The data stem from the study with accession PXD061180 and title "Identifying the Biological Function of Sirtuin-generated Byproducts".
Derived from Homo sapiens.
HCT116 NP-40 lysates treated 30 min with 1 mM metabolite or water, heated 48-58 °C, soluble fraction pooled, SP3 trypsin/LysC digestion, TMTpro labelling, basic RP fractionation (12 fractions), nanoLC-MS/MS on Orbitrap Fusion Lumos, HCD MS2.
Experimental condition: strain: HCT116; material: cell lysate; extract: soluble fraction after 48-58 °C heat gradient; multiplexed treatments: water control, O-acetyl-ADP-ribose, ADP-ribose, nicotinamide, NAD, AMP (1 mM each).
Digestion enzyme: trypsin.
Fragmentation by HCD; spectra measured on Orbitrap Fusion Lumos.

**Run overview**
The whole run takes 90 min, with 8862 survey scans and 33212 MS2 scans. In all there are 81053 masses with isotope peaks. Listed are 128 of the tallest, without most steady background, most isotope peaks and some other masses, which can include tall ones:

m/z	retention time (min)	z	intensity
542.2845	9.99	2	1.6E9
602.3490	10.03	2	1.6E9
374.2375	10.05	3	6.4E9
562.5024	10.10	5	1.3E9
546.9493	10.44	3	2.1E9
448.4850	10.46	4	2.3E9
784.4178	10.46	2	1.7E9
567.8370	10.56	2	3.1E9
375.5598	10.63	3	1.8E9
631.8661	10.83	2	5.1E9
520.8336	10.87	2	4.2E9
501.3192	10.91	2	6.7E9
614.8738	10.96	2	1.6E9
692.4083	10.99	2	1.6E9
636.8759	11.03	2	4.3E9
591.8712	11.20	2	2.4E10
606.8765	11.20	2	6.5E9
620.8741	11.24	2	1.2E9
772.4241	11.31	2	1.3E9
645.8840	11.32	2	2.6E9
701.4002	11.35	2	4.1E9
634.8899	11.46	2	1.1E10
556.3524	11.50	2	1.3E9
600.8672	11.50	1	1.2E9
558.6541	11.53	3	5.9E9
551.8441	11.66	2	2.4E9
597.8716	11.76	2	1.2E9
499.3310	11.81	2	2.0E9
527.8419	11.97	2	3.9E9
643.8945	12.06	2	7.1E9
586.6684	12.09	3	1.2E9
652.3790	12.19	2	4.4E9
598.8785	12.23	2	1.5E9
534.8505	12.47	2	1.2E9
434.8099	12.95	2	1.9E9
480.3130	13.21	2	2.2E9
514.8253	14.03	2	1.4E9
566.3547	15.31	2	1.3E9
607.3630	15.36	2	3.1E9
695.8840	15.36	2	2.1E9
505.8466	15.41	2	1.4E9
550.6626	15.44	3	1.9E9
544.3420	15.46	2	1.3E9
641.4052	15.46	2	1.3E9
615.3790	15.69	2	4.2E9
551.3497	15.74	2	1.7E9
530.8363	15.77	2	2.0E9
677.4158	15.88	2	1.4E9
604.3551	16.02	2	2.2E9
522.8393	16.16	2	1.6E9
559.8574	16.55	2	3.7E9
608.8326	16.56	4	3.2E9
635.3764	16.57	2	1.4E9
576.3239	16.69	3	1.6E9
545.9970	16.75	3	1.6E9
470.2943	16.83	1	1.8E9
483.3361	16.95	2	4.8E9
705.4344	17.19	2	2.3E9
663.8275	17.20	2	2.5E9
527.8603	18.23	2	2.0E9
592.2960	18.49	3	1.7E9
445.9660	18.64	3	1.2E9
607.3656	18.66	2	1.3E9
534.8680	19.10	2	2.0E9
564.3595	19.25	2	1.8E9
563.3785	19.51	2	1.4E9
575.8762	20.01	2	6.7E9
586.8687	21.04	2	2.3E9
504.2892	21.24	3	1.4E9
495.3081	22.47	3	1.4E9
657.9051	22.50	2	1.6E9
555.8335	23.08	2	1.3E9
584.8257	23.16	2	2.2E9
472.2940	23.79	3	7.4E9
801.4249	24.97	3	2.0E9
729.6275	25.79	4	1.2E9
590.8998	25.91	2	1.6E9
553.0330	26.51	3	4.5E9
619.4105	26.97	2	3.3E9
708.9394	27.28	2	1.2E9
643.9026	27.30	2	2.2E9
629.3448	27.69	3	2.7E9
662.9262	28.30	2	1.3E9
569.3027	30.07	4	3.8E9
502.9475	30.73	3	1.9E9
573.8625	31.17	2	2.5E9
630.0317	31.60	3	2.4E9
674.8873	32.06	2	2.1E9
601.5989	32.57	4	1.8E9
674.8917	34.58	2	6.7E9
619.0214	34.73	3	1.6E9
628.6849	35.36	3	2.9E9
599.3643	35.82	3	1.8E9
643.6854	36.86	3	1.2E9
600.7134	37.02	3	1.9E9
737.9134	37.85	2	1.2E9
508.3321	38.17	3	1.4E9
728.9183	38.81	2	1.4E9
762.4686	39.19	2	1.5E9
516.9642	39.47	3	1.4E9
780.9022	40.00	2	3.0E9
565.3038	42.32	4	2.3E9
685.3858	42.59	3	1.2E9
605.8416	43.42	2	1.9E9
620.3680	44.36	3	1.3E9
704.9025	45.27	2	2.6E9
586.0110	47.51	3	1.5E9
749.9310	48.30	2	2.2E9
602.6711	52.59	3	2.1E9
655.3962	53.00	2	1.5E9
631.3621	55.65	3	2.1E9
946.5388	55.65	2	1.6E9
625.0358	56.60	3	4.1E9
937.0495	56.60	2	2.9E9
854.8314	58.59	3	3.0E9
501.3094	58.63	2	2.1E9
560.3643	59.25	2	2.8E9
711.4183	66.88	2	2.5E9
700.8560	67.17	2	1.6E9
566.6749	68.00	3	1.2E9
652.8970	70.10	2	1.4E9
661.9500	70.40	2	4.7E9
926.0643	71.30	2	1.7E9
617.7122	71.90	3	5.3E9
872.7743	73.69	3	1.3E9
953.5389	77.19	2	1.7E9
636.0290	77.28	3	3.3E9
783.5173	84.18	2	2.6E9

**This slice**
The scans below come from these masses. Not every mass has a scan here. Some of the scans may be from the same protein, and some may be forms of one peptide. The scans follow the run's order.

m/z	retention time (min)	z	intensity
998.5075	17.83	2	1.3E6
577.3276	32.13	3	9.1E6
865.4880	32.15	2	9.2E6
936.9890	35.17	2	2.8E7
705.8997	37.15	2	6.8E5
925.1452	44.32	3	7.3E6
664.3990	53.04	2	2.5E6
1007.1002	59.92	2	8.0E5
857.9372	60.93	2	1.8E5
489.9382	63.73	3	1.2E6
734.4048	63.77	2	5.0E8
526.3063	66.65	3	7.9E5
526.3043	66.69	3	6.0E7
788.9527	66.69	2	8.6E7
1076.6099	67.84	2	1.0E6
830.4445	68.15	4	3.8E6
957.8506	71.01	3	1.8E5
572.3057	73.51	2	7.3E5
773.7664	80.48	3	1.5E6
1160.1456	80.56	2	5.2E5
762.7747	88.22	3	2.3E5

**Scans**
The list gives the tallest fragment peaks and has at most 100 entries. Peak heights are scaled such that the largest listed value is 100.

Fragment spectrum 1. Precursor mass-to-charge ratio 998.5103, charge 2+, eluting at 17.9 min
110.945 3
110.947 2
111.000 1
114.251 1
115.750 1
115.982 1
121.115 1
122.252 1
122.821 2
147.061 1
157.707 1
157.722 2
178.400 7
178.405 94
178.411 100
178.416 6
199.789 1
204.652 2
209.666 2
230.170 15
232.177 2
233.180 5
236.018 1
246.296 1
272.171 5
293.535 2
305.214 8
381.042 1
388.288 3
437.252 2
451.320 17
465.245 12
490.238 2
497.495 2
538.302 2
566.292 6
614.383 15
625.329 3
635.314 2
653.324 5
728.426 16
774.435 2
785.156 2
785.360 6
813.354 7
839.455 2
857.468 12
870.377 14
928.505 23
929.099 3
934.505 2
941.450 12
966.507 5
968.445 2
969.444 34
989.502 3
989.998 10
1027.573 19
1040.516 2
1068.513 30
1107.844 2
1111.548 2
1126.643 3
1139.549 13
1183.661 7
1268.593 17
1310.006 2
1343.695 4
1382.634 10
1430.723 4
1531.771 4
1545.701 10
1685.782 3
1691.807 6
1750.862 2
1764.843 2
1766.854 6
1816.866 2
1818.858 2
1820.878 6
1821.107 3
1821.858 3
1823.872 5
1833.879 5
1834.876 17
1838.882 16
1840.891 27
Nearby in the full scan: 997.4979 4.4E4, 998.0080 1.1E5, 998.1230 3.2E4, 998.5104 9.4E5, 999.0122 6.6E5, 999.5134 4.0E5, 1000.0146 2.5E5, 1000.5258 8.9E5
Fragment ions:
451.320: y1
614.383: y2
728.426: y3
857.468: y4
928.505: y5
1027.573: y6
1126.643: y7
1183.661: y8
1343.695: y9
1430.723: y10
1531.771: y11
465.245: b1
566.292: b2
653.324: b3
813.354: b4
870.377: b5
969.444: b6
1068.513: b7
1139.549: b8
1268.593: b9
1382.634: b10
1545.701: b11
839.455: y4-H2O
635.314: b3-H2O
437.252: a1
538.302: a2
625.329: a3
785.360: a4
941.450: a6
1040.516: a7
1111.548: a8
989.502: prec-H2O++
989.998: prec-NH3++
305.214: cleaved tag
Leading candidate: [+304.2071]-C[+57.0215]TSC[+57.0215]GVVAENYK[+304.2071]
Chance of being right: 99%
Protein: NAD-dependent protein deacylase sirtuin-5, mitochondrial (SIRT5, Q9NXA8)

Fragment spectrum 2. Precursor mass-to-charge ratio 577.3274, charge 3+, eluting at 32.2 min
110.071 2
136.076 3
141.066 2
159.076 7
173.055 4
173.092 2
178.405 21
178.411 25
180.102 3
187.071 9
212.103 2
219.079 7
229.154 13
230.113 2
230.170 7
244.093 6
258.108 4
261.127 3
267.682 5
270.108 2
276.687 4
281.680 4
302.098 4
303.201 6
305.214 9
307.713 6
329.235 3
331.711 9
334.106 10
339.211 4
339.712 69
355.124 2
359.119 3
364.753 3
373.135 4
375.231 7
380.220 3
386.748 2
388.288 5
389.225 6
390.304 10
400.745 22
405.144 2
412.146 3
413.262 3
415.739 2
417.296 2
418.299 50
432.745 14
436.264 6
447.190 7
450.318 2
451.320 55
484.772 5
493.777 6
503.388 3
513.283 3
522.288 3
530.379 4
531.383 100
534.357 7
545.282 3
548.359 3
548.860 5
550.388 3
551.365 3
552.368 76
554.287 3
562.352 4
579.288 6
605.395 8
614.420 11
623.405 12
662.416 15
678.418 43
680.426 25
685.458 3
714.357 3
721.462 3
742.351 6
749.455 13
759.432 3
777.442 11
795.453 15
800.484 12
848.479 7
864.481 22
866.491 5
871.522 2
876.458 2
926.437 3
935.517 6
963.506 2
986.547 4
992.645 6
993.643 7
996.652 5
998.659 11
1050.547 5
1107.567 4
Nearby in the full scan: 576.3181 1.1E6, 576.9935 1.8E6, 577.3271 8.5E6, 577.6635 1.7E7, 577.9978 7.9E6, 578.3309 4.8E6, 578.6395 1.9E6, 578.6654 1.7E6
Fragment ions:
451.320: y1
552.368: y2
276.687: y2++
623.405: y3
680.426: y4
795.453: y5
866.491: y6
418.299: b1
531.383: b2
678.418: b3
749.455: b4
864.481: b5
935.517: b6
1050.547: b7
1107.567: b8
534.357: y2-H2O
267.682: y2-H2O++
605.395: y3-H2O
303.201: y3-H2O++
662.416: y4-H2O
331.711: y4-H2O++
777.442: y5-H2O
389.225: y5-H2O++
848.479: y6-H2O
963.506: y7-H2O
614.420: b3-CH4SO
685.458: b4-CH4SO
800.484: b5-CH4SO
871.522: b6-CH4SO
986.547: b7-CH4SO
390.304: a1
503.388: a2
721.462: a4
159.076: int(AD-CO)
173.055: int(DG)
173.092: int(AT)
187.071: int(AD)
212.103: int(GAT-H2O)
219.079: int(M[+15.9949]A)
230.113: int(GAT)
244.093: int(ADG)
258.108: int(ADA)
261.127: int(LM[+15.9949])
302.098: int(DAD)
334.106: int(M[+15.9949]AD)
359.119: int(DADG)
373.135: int(ADAD)
405.144: int(M[+15.9949]ADA)
447.190: int(LM[+15.9949]AD)
305.214: cleaved tag
Leading candidate: [+304.2071]-ILM[+15.9949]ADADGATK[+304.2071]
Chance of being right: 99%
Protein: Dolichyl-phosphate beta-glucosyltransferase (ALG5, Q9Y673)

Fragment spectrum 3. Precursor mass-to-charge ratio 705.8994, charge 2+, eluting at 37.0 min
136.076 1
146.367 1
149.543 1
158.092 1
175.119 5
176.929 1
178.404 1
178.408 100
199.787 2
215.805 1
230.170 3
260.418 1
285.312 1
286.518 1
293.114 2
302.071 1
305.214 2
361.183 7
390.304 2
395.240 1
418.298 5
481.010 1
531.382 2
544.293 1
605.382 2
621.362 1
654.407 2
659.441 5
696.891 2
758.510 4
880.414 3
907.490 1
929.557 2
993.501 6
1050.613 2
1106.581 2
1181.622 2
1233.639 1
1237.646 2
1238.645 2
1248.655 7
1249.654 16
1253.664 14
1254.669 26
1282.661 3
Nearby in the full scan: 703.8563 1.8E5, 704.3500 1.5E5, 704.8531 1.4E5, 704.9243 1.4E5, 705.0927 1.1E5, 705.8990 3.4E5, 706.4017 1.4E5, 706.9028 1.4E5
Fragment ions:
175.119: y1
361.183: y3
880.414: y7
993.501: y8
418.298: b1
531.382: b2
659.441: b3
758.510: b4
1050.613: b6
158.092: y1-NH3
390.304: a1
696.891: prec-H2O++
136.076: imm(Y)
305.214: cleaved tag
Leading candidate: [+304.2071]-LIQVYEGER
Chance of being right: 99%
Protein: Heat shock cognate 71 kDa protein (HSPA8, P11142) (or a close relative)

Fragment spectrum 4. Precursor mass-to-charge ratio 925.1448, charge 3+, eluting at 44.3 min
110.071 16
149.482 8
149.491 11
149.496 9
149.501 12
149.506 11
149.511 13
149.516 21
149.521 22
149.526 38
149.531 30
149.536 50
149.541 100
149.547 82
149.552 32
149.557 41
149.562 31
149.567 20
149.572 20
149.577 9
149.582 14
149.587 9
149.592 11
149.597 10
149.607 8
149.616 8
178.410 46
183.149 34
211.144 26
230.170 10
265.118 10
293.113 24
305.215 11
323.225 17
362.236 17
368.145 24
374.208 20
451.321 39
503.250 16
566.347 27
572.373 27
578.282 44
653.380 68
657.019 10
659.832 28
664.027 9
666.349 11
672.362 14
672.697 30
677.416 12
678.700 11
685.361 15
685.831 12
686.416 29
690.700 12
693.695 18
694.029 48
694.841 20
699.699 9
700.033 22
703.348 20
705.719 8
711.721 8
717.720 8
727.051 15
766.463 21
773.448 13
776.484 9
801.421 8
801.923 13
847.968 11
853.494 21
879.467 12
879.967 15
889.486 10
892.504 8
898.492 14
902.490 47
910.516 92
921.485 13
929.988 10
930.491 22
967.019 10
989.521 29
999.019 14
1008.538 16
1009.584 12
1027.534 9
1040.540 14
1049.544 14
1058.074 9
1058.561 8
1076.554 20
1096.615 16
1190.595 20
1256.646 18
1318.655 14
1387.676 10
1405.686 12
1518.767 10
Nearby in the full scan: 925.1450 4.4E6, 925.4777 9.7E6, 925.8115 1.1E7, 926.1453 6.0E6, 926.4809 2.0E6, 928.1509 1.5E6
Fragment ions: no assignments
Leading candidate: no peptide assigned

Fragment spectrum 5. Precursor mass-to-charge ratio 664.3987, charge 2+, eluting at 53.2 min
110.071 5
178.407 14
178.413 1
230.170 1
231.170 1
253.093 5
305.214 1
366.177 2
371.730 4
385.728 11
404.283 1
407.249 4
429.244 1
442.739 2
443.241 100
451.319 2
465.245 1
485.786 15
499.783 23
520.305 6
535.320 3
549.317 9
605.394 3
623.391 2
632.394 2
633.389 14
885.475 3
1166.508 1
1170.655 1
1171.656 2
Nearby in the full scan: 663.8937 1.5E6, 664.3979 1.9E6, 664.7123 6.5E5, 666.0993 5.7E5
Fragment ions:
231.170: y2
520.305: b2
633.389: b3
385.728: b4++
885.475: b5
443.241: b5++
499.783: b6++
549.317: b7++
605.394: a3
253.093: int(HD)
366.177: int(IHD)
465.245: int(HDIV)
110.071: imm(H)
305.214: cleaved tag
Leading candidate: [+304.2071]-SQIHDIVLV
Chance of being right: 99%
Protein: Heat shock cognate 71 kDa protein (HSPA8, P11142)

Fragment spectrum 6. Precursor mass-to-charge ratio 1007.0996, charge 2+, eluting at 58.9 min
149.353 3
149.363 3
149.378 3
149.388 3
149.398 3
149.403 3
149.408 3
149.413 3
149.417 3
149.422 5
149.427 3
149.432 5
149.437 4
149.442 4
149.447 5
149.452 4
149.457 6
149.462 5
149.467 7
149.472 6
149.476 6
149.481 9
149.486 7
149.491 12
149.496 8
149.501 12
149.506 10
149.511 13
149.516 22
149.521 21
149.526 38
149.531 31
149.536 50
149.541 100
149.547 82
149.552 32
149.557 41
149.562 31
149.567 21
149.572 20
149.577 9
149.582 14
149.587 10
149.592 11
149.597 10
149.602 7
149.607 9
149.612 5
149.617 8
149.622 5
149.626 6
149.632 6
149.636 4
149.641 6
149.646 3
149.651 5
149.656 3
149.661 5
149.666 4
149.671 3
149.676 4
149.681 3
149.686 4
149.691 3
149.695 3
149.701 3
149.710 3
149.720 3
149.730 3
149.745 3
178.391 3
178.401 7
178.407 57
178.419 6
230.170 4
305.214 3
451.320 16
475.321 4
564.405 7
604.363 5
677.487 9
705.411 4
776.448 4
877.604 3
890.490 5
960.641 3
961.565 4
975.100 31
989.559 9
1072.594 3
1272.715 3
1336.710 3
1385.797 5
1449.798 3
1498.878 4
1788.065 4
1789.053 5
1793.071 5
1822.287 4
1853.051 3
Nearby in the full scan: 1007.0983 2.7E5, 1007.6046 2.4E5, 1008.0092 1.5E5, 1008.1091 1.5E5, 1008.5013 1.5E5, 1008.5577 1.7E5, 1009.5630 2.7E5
Fragment ions:
451.320: y1
564.405: y2
677.487: y3
877.604: y5
475.321: b2
604.363: b3
705.411: b4
776.448: b5
890.490: b7
989.559: b8
1336.710: b11
1449.798: b12
960.641: y6-CH4SO
1072.594: b9-CH4SO
1272.715: b11-CH4SO
1385.797: b12-CH4SO
1498.878: b13-CH4SO
961.565: a8
975.100: prec-CH4SO++
305.214: cleaved tag
Leading candidate: [+304.2071]-GIETAGGVM[+15.9949]TVLIK[+304.2071]
Chance of being right: 90%
Protein: Heat shock cognate 71 kDa protein (HSPA8, P11142)

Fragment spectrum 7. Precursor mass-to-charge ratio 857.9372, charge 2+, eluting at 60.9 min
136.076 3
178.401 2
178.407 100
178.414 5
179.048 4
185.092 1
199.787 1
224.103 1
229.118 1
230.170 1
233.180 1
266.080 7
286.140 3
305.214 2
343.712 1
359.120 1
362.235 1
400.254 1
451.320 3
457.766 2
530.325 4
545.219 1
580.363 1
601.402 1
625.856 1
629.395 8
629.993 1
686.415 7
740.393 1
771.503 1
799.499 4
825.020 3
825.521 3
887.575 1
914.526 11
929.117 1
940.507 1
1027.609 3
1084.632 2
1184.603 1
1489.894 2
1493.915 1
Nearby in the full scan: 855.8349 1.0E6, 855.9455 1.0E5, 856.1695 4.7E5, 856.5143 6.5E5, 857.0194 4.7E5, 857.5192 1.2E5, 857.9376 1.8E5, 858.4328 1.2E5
Fragment ions:
179.048: y1
266.080: y2
362.235: b1
530.325: b3
629.395: b4
686.415: b5
799.499: b6
914.526: b7
1027.609: b8
1084.632: b9
601.402: a4
771.503: a6
286.140: int(GID)
136.076: imm(Y)
305.214: cleaved tag
Leading candidate: [+304.2071]-GPAVGIDLGTTYSC[+57.0215]
Chance of being right: 99%
Protein: Heat shock cognate 71 kDa protein (HSPA8, P11142)

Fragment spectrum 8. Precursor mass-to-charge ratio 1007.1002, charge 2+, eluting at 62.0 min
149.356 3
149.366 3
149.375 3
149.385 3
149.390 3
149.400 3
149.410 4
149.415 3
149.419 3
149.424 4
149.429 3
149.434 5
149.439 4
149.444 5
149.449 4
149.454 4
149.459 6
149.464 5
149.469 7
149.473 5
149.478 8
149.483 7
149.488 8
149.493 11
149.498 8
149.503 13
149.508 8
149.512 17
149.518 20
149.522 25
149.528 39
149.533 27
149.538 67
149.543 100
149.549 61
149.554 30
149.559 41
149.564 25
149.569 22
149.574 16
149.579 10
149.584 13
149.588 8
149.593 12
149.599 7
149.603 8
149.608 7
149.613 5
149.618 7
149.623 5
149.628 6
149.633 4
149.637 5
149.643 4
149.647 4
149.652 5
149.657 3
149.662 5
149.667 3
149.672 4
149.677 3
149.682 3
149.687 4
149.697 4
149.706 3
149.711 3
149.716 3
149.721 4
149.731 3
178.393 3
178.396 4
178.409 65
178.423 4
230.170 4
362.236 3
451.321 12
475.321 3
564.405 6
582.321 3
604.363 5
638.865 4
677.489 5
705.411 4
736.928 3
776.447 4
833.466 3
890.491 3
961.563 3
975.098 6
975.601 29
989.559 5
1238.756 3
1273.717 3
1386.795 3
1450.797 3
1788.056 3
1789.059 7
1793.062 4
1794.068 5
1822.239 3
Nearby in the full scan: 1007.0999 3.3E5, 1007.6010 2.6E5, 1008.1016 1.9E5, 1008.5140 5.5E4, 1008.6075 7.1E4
The same precursor as scan 6, but 3 min later. Recurring here: that scan's b3, b4, b5, b7, b8, y1, y2 and y3.
Fragment ions:
451.321: y1
564.405: y2
677.489: y3
362.236: b1
475.321: b2
604.363: b3
705.411: b4
776.447: b5
833.466: b6
890.491: b7
989.559: b8
961.563: a8
975.098: prec-CH4SO++
Leading candidate: [+304.2071]-GIETAGGVM[+15.9949]TVLIK[+304.2071]
Chance of being right: 90%
Protein: Heat shock cognate 71 kDa protein (HSPA8, P11142)

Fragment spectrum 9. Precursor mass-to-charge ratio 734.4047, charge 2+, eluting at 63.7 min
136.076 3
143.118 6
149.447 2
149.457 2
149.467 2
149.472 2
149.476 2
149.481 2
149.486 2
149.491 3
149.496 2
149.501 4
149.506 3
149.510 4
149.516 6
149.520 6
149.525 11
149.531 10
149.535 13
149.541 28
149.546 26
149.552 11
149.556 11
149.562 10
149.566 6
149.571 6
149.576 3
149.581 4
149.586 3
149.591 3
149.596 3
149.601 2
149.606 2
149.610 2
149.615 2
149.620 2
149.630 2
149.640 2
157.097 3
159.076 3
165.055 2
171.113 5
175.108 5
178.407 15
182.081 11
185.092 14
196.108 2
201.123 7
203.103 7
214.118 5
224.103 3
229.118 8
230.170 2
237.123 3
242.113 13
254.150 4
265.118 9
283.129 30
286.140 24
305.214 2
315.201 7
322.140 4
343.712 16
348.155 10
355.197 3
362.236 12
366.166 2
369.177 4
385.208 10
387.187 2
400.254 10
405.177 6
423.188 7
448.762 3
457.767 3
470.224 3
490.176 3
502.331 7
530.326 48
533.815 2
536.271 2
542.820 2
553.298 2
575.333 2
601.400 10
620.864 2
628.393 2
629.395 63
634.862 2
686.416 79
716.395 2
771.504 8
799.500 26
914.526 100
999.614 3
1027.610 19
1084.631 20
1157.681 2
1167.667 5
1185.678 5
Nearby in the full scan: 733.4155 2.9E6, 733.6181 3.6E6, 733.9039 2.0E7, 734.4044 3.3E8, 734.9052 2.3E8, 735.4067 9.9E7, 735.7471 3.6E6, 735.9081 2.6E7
Relative to scan 7, this peptide measures about 247.06 Da lighter. Shared peaks include scan 7's b1, b3, b4, b5, b6, b7, b8 and b9.
Fragment ions:
182.081: y1
283.129: y2
362.236: b1
530.326: b3
629.395: b4
686.416: b5
799.500: b6
914.526: b7
1027.610: b8
1084.631: b9
1185.678: b10
265.118: y2-H2O
366.166: y3-H2O
423.188: y4-H2O
536.271: y5-H2O
1167.667: b10-H2O
502.331: a3
601.400: a4
771.504: a6
999.614: a8
1157.681: a10
143.118: int(AV-CO)
157.097: int(VG)
159.076: int(GT)
171.113: int(AV)
175.108: int(TT-CO)
185.092: int(TT-H2O)
201.123: int(ID-CO)
203.103: int(TT)
229.118: int(ID)
286.140: int(GID)
385.208: int(VGID)
387.187: int(DLGT)
553.298: int(PAVGID)
136.076: imm(Y)
305.214: cleaved tag
Leading candidate: [+304.2071]-GPAVGIDLGTTY
Chance of being right: 99%
Protein: Heat shock cognate 71 kDa protein (HSPA8, P11142)

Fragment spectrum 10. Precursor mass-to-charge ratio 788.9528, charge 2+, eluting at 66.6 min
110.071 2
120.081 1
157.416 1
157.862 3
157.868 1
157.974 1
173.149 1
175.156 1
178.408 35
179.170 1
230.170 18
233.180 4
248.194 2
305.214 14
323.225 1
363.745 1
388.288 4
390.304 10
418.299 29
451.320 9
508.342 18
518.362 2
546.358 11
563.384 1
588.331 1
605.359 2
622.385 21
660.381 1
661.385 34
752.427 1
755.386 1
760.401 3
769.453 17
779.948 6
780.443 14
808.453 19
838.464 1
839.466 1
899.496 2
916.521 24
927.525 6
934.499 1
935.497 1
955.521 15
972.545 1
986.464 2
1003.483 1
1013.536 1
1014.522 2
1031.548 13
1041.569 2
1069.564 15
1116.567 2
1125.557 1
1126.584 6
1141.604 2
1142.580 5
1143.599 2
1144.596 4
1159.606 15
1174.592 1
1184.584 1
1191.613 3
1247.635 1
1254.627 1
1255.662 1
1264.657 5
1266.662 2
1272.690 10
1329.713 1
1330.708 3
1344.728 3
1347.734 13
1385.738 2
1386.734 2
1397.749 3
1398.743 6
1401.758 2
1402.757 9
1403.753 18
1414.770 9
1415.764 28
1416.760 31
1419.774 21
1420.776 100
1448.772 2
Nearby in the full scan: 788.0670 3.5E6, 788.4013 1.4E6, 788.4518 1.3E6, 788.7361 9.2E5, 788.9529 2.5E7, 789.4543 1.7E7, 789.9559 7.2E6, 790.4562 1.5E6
Fragment ions:
451.320: y1
508.342: y2
622.385: y3
769.453: y4
916.521: y5
1031.548: y6
1159.606: y7
418.299: b1
546.358: b2
661.385: b3
808.453: b4
955.521: b5
1069.564: b6
1126.584: b7
605.359: y3-NH3
752.427: y4-NH3
899.496: y5-NH3
1013.536: y6-H2O
1014.522: y6-NH3
1141.604: y7-H2O
1142.580: y7-NH3
390.304: a1
518.362: a2
927.525: a5
1041.569: a6
779.948: prec-H2O++
780.443: prec-NH3++
120.081: imm(F)
305.214: cleaved tag
Leading candidate: [+304.2071]-LQDFFNGK[+304.2071]
Chance of being right: 99%
Protein: Heat shock cognate 71 kDa protein (HSPA8, P11142) (or a close relative)

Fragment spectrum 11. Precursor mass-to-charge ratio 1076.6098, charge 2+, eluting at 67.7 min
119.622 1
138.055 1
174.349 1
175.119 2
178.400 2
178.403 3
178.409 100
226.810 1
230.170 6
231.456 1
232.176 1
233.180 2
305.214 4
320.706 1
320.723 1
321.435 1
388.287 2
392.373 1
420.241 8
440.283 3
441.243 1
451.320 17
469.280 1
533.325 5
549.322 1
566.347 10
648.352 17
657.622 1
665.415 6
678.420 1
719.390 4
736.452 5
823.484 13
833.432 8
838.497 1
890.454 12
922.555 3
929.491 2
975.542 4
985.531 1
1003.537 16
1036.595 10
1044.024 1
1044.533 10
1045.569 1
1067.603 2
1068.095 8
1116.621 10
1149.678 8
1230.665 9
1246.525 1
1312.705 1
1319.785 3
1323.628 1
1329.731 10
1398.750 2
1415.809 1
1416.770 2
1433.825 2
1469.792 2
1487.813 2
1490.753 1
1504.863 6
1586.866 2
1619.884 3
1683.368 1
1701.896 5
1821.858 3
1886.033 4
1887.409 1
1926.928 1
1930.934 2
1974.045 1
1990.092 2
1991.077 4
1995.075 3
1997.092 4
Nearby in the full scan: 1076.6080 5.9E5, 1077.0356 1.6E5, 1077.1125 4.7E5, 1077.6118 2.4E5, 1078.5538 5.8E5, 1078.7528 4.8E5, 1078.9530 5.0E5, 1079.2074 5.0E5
Fragment ions:
451.320: y1
566.347: y2
665.415: y3
736.452: y4
823.484: y5
922.555: y6
1036.595: y7
1149.678: y8
1319.785: y10
1433.825: y11
1504.863: y12
1619.884: y13
420.241: b1
533.325: b2
648.352: b3
719.390: b4
833.432: b5
890.454: b6
1003.537: b7
1116.621: b8
1230.665: b9
1329.731: b10
1416.770: b11
1487.813: b12
1586.866: b13
1701.896: b14
549.322: y2-NH3
1415.809: y11-H2O
985.531: b7-H2O
1312.705: b10-NH3
1398.750: b11-H2O
1469.792: b12-H2O
975.542: a7
1067.603: prec-H2O++
1068.095: prec-NH3++
305.214: cleaved tag
Leading candidate: [+304.2071]-DIDANGILNVSAVDK[+304.2071]
Chance of being right: 99%
Protein: Heat shock cognate 71 kDa protein (HSPA8, P11142)

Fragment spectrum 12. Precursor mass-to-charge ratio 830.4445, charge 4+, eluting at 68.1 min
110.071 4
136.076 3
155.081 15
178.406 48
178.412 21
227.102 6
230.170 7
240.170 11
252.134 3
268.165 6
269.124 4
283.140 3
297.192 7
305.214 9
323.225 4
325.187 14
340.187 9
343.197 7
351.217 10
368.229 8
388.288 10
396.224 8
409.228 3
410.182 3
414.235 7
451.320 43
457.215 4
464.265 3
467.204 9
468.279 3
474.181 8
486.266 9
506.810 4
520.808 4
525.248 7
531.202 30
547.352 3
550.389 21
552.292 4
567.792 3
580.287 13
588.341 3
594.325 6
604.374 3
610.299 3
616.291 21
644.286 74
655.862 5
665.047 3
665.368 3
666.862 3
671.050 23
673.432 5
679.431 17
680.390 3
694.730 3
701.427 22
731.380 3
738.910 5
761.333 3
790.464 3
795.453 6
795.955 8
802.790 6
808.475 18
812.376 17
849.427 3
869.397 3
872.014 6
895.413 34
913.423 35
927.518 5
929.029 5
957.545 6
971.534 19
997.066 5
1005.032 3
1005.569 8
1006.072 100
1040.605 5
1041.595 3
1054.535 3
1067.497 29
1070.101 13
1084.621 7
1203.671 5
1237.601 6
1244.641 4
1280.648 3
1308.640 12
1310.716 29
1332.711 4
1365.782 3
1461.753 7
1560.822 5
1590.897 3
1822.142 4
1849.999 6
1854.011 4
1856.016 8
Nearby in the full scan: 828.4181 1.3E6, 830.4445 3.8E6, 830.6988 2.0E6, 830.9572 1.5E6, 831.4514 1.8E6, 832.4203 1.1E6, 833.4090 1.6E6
Fragment ions:
451.320: y1
550.389: y2
679.431: y3
808.475: y4
971.534: y5
1084.621: y6
1310.716: y8
655.862: y8++
872.014: y9++
929.029: y10++
957.545: y11++
1006.072: y12++
671.050: y12+++
1041.595: y13++
694.730: y13+++
1070.101: y14++
1203.671: y17++
802.790: y17+++
474.181: b3
531.202: b4
644.286: b5
812.376: b7
913.423: b8
457.215: b8++
1067.497: b10
1237.601: b12
1308.640: b13
1005.032: b17++
790.464: y4-H2O
396.224: y4-NH3++
997.066: y12-H2O++
410.182: b3-CH4SO
467.204: b4-CH4SO
580.287: b5-CH4SO
849.427: b8-CH4SO
895.413: b8-H2O
525.248: b10-H2O++
610.299: b12-H2O++
1244.641: b13-CH4SO
616.291: a5
1280.648: a13
155.081: int(PG)
227.102: int(PE)
268.165: int(GIP)
269.124: int(PGN)
283.140: int(GAPG)
325.187: int(PGIG)
340.187: int(PEL)
547.352: int(NK[+304.2071])
604.374: int(GNK[+304.2071])
701.427: int(PGNK[+304.2071])
761.333: int(PELYEE)
927.518: int(PGNK[+304.2071]PE)
110.071: imm(H)
136.076: imm(Y)
305.214: cleaved tag
Leading candidate: [+42.0106]-M[+15.9949]FHGIPATPGIGAPGNK[+304.2071]PELYEEVK[+304.2071]
Chance of being right: 99%
Protein: Vacuolar protein sorting-associated protein 28 homolog (VPS28, Q9UK41)

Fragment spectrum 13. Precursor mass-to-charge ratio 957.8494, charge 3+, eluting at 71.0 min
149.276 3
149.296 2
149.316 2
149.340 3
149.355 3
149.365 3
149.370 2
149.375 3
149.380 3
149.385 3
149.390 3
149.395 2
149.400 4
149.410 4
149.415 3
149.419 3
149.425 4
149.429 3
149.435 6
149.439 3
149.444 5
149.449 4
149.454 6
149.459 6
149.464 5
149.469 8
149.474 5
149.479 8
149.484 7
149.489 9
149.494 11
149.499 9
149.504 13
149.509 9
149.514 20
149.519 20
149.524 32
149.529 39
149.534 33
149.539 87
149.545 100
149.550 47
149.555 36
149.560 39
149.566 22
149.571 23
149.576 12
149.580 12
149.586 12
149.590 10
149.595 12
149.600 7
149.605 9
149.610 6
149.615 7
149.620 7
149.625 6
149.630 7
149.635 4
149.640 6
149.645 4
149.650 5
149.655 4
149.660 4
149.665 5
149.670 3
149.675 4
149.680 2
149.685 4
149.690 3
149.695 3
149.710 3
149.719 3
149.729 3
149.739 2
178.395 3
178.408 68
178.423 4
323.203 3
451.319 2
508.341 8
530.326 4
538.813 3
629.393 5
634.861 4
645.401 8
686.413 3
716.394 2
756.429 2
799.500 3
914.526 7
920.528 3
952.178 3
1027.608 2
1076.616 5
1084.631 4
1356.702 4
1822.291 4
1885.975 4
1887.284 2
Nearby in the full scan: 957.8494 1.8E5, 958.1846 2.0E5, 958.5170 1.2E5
Relative to scan 7, the neutral mass is about 1156.67 Da heavier. The peaks in common include that scan's b3, b4, b5, b6, b7, b8 and b9.
Fragment ions:
451.319: y1
508.341: y2
645.401: y3
323.203: y3++
920.528: y5
1076.616: y7
538.813: y7++
530.326: b3
629.393: b4
686.413: b5
799.500: b6
914.526: b7
1027.608: b8
1084.631: b9
756.429: y4-NH3
952.178: prec-NH3+++
Leading candidate: [+304.2071]-GPAVGIDLGTTYSC[+57.0215]VGVFQHGK[+304.2071]
Chance of being right: 90%
Protein: Heat shock cognate 71 kDa protein (HSPA8, P11142)

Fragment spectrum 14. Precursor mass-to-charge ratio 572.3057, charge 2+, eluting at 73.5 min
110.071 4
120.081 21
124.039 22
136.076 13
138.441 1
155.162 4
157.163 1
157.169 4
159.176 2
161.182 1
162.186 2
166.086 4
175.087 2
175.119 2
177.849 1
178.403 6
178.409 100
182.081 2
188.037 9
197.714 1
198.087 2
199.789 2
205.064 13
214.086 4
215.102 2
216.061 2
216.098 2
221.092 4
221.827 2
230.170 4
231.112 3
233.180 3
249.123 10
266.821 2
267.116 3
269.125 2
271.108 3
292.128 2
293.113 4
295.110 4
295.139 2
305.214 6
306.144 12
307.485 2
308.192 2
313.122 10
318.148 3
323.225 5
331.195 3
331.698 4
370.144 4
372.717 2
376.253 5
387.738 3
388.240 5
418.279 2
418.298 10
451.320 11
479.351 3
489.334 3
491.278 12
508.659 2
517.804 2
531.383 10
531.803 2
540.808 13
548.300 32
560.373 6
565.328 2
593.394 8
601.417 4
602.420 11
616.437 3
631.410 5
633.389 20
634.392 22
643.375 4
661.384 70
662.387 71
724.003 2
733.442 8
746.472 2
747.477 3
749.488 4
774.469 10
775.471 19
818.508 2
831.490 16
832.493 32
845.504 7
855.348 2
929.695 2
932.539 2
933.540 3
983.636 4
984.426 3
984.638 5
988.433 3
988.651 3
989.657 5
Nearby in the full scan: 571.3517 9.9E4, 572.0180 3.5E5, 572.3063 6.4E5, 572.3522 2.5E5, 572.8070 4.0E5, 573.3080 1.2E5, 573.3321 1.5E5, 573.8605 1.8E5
Fragment ions:
166.086: y1
313.122: y2
370.144: y3
376.253: b1
491.278: b2
548.300: b3
661.384: b4
774.469: b5
831.490: b6
249.123: y2-CH4SO
295.110: y2-H2O
306.144: y3-CH4SO
643.375: b4-H2O
633.389: a4
746.472: a5
318.148: int(LGM[+15.9949])
120.081: imm(F)
305.214: cleaved tag
Leading candidate: [+304.2071]-ADGLLGM[+15.9949]F
Chance of being right: 99%
Protein: ER membrane protein complex subunit 1 (EMC1, Q8N766)

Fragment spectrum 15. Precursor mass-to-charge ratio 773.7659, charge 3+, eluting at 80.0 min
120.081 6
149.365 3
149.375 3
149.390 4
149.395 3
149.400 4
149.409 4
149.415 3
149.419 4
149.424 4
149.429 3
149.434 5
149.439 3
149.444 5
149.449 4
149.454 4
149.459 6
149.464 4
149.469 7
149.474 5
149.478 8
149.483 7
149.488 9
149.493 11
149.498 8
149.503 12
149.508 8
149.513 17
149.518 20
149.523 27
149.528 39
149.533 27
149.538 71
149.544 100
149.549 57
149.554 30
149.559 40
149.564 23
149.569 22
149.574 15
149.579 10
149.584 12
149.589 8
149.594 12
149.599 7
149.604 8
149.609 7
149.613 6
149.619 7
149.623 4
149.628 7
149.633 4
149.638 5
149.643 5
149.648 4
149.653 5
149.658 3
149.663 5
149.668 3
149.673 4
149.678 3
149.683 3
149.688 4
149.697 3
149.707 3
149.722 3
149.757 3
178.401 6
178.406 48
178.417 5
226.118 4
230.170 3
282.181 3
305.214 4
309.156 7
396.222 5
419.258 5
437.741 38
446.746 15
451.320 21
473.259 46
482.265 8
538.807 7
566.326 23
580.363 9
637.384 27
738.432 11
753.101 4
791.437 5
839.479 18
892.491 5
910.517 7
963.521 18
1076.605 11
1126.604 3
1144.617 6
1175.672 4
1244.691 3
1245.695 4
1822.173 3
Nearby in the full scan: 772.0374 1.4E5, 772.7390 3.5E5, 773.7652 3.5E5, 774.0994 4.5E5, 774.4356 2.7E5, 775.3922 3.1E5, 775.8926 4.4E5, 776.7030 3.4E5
Fragment ions:
451.320: y1
580.363: y2
637.384: y3
738.432: y4
839.479: y5
910.517: y6
1144.617: y8
419.258: b1
566.326: b2
791.437: b4
892.491: b5
963.521: b6
1076.605: b7
1175.672: b8
1126.604: y8-H2O
1244.691: b9-H2O
120.081: imm(F)
305.214: cleaved tag
1245.695: b9-H2O iso1
Leading candidate: [+304.2071]-NFPQTALVSFATTGEK[+304.2071]
Chance of being right: 99%
Protein: ER membrane protein complex subunit 1 (EMC1, Q8N766)

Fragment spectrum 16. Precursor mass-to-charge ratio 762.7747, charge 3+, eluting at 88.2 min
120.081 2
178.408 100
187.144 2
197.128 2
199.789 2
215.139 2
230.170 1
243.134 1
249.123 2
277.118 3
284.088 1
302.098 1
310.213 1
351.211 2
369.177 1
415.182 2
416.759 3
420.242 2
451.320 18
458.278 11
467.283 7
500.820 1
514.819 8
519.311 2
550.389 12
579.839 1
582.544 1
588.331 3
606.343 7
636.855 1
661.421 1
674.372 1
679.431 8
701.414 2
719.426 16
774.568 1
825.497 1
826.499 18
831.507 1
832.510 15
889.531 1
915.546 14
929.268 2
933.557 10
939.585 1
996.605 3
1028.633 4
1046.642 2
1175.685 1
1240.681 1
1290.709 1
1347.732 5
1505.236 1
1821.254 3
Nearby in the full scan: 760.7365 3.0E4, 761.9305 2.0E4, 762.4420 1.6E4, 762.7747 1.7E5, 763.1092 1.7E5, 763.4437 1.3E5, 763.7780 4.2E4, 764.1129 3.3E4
Fragment ions:
451.320: y1
550.389: y2
679.431: y3
826.499: y4
939.585: y5
996.605: y6
1240.681: y8
420.242: b1
519.311: b2
606.343: b3
719.426: b4
832.510: b5
933.557: b6
1046.642: b7
1175.685: b8
1290.709: b9
1347.732: b10
661.421: y3-H2O
588.331: b3-H2O
701.414: b4-H2O
915.546: b6-H2O
1028.633: b7-H2O
187.144: int(LT-CO)
197.128: int(LT-H2O)
215.139: int(LT)
243.134: int(IE)
249.123: int(FE-CO)
277.118: int(FE)
284.088: int(EDG-H2O)
302.098: int(EDG)
415.182: int(IEDG)
120.081: imm(F)
Leading candidate: [+304.2071]-DVSILTIEDGIFEVK[+304.2071]
Chance of being right: 99%
Protein: Heat shock cognate 71 kDa protein (HSPA8, P11142) (or a close relative)

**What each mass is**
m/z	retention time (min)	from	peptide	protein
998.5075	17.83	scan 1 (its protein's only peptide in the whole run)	[+304.2071]-C[+57.0215]TSC[+57.0215]GVVAENYK[+304.2071]	SIRT5 (rests on one peptide)
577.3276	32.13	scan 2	[+304.2071]-ILM[+15.9949]ADADGATK[+304.2071]	ALG5
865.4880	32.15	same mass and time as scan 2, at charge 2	[+304.2071]-ILM[+15.9949]ADADGATK[+304.2071]	ALG5
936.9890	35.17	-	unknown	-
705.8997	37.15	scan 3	[+304.2071]-LIQVYEGER	HSPA8 (or a close relative)
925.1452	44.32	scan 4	unknown	-
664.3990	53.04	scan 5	[+304.2071]-SQIHDIVLV	HSPA8
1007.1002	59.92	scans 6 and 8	[+304.2071]-GIETAGGVM[+15.9949]TVLIK[+304.2071]	HSPA8
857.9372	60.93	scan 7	[+304.2071]-GPAVGIDLGTTYSC[+57.0215]	HSPA8
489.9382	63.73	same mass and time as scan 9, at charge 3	[+304.2071]-GPAVGIDLGTTY	HSPA8
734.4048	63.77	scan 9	[+304.2071]-GPAVGIDLGTTY	HSPA8
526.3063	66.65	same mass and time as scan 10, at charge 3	[+304.2071]-LQDFFNGK[+304.2071]	HSPA8 (or a close relative)
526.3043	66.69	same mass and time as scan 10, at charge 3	[+304.2071]-LQDFFNGK[+304.2071]	HSPA8 (or a close relative)
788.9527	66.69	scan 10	[+304.2071]-LQDFFNGK[+304.2071]	HSPA8 (or a close relative)
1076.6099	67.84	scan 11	[+304.2071]-DIDANGILNVSAVDK[+304.2071]	HSPA8
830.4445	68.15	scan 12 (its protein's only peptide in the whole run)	[+42.0106]-M[+15.9949]FHGIPATPGIGAPGNK[+304.2071]PELYEEVK[+304.2071]	VPS28 (rests on one peptide)
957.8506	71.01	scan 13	[+304.2071]-GPAVGIDLGTTYSC[+57.0215]VGVFQHGK[+304.2071]	HSPA8
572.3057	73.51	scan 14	[+304.2071]-ADGLLGM[+15.9949]F	EMC1
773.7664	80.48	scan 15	[+304.2071]-NFPQTALVSFATTGEK[+304.2071]	EMC1
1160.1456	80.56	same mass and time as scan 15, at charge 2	[+304.2071]-NFPQTALVSFATTGEK[+304.2071]	EMC1
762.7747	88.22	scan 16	[+304.2071]-DVSILTIEDGIFEVK[+304.2071]	HSPA8 (or a close relative)

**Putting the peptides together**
- Scans 3, 5, 6, 7, 8, 9, 10, 11, 13 and 16: 9 peptides of Heat shock cognate 71 kDa protein (HSPA8, P11142). These scans cover residues 4-25, 206-220, 329-337, 350-357, 402-415, 439-447 and 479-493 of its 646 residues. 3 of the peptides could also come from a close relative.
- Scans 14 and 15: 2 peptides of ER membrane protein complex subunit 1 (EMC1, Q8N766). These scans cover residues 315-330 and 477-484 of its 993 residues.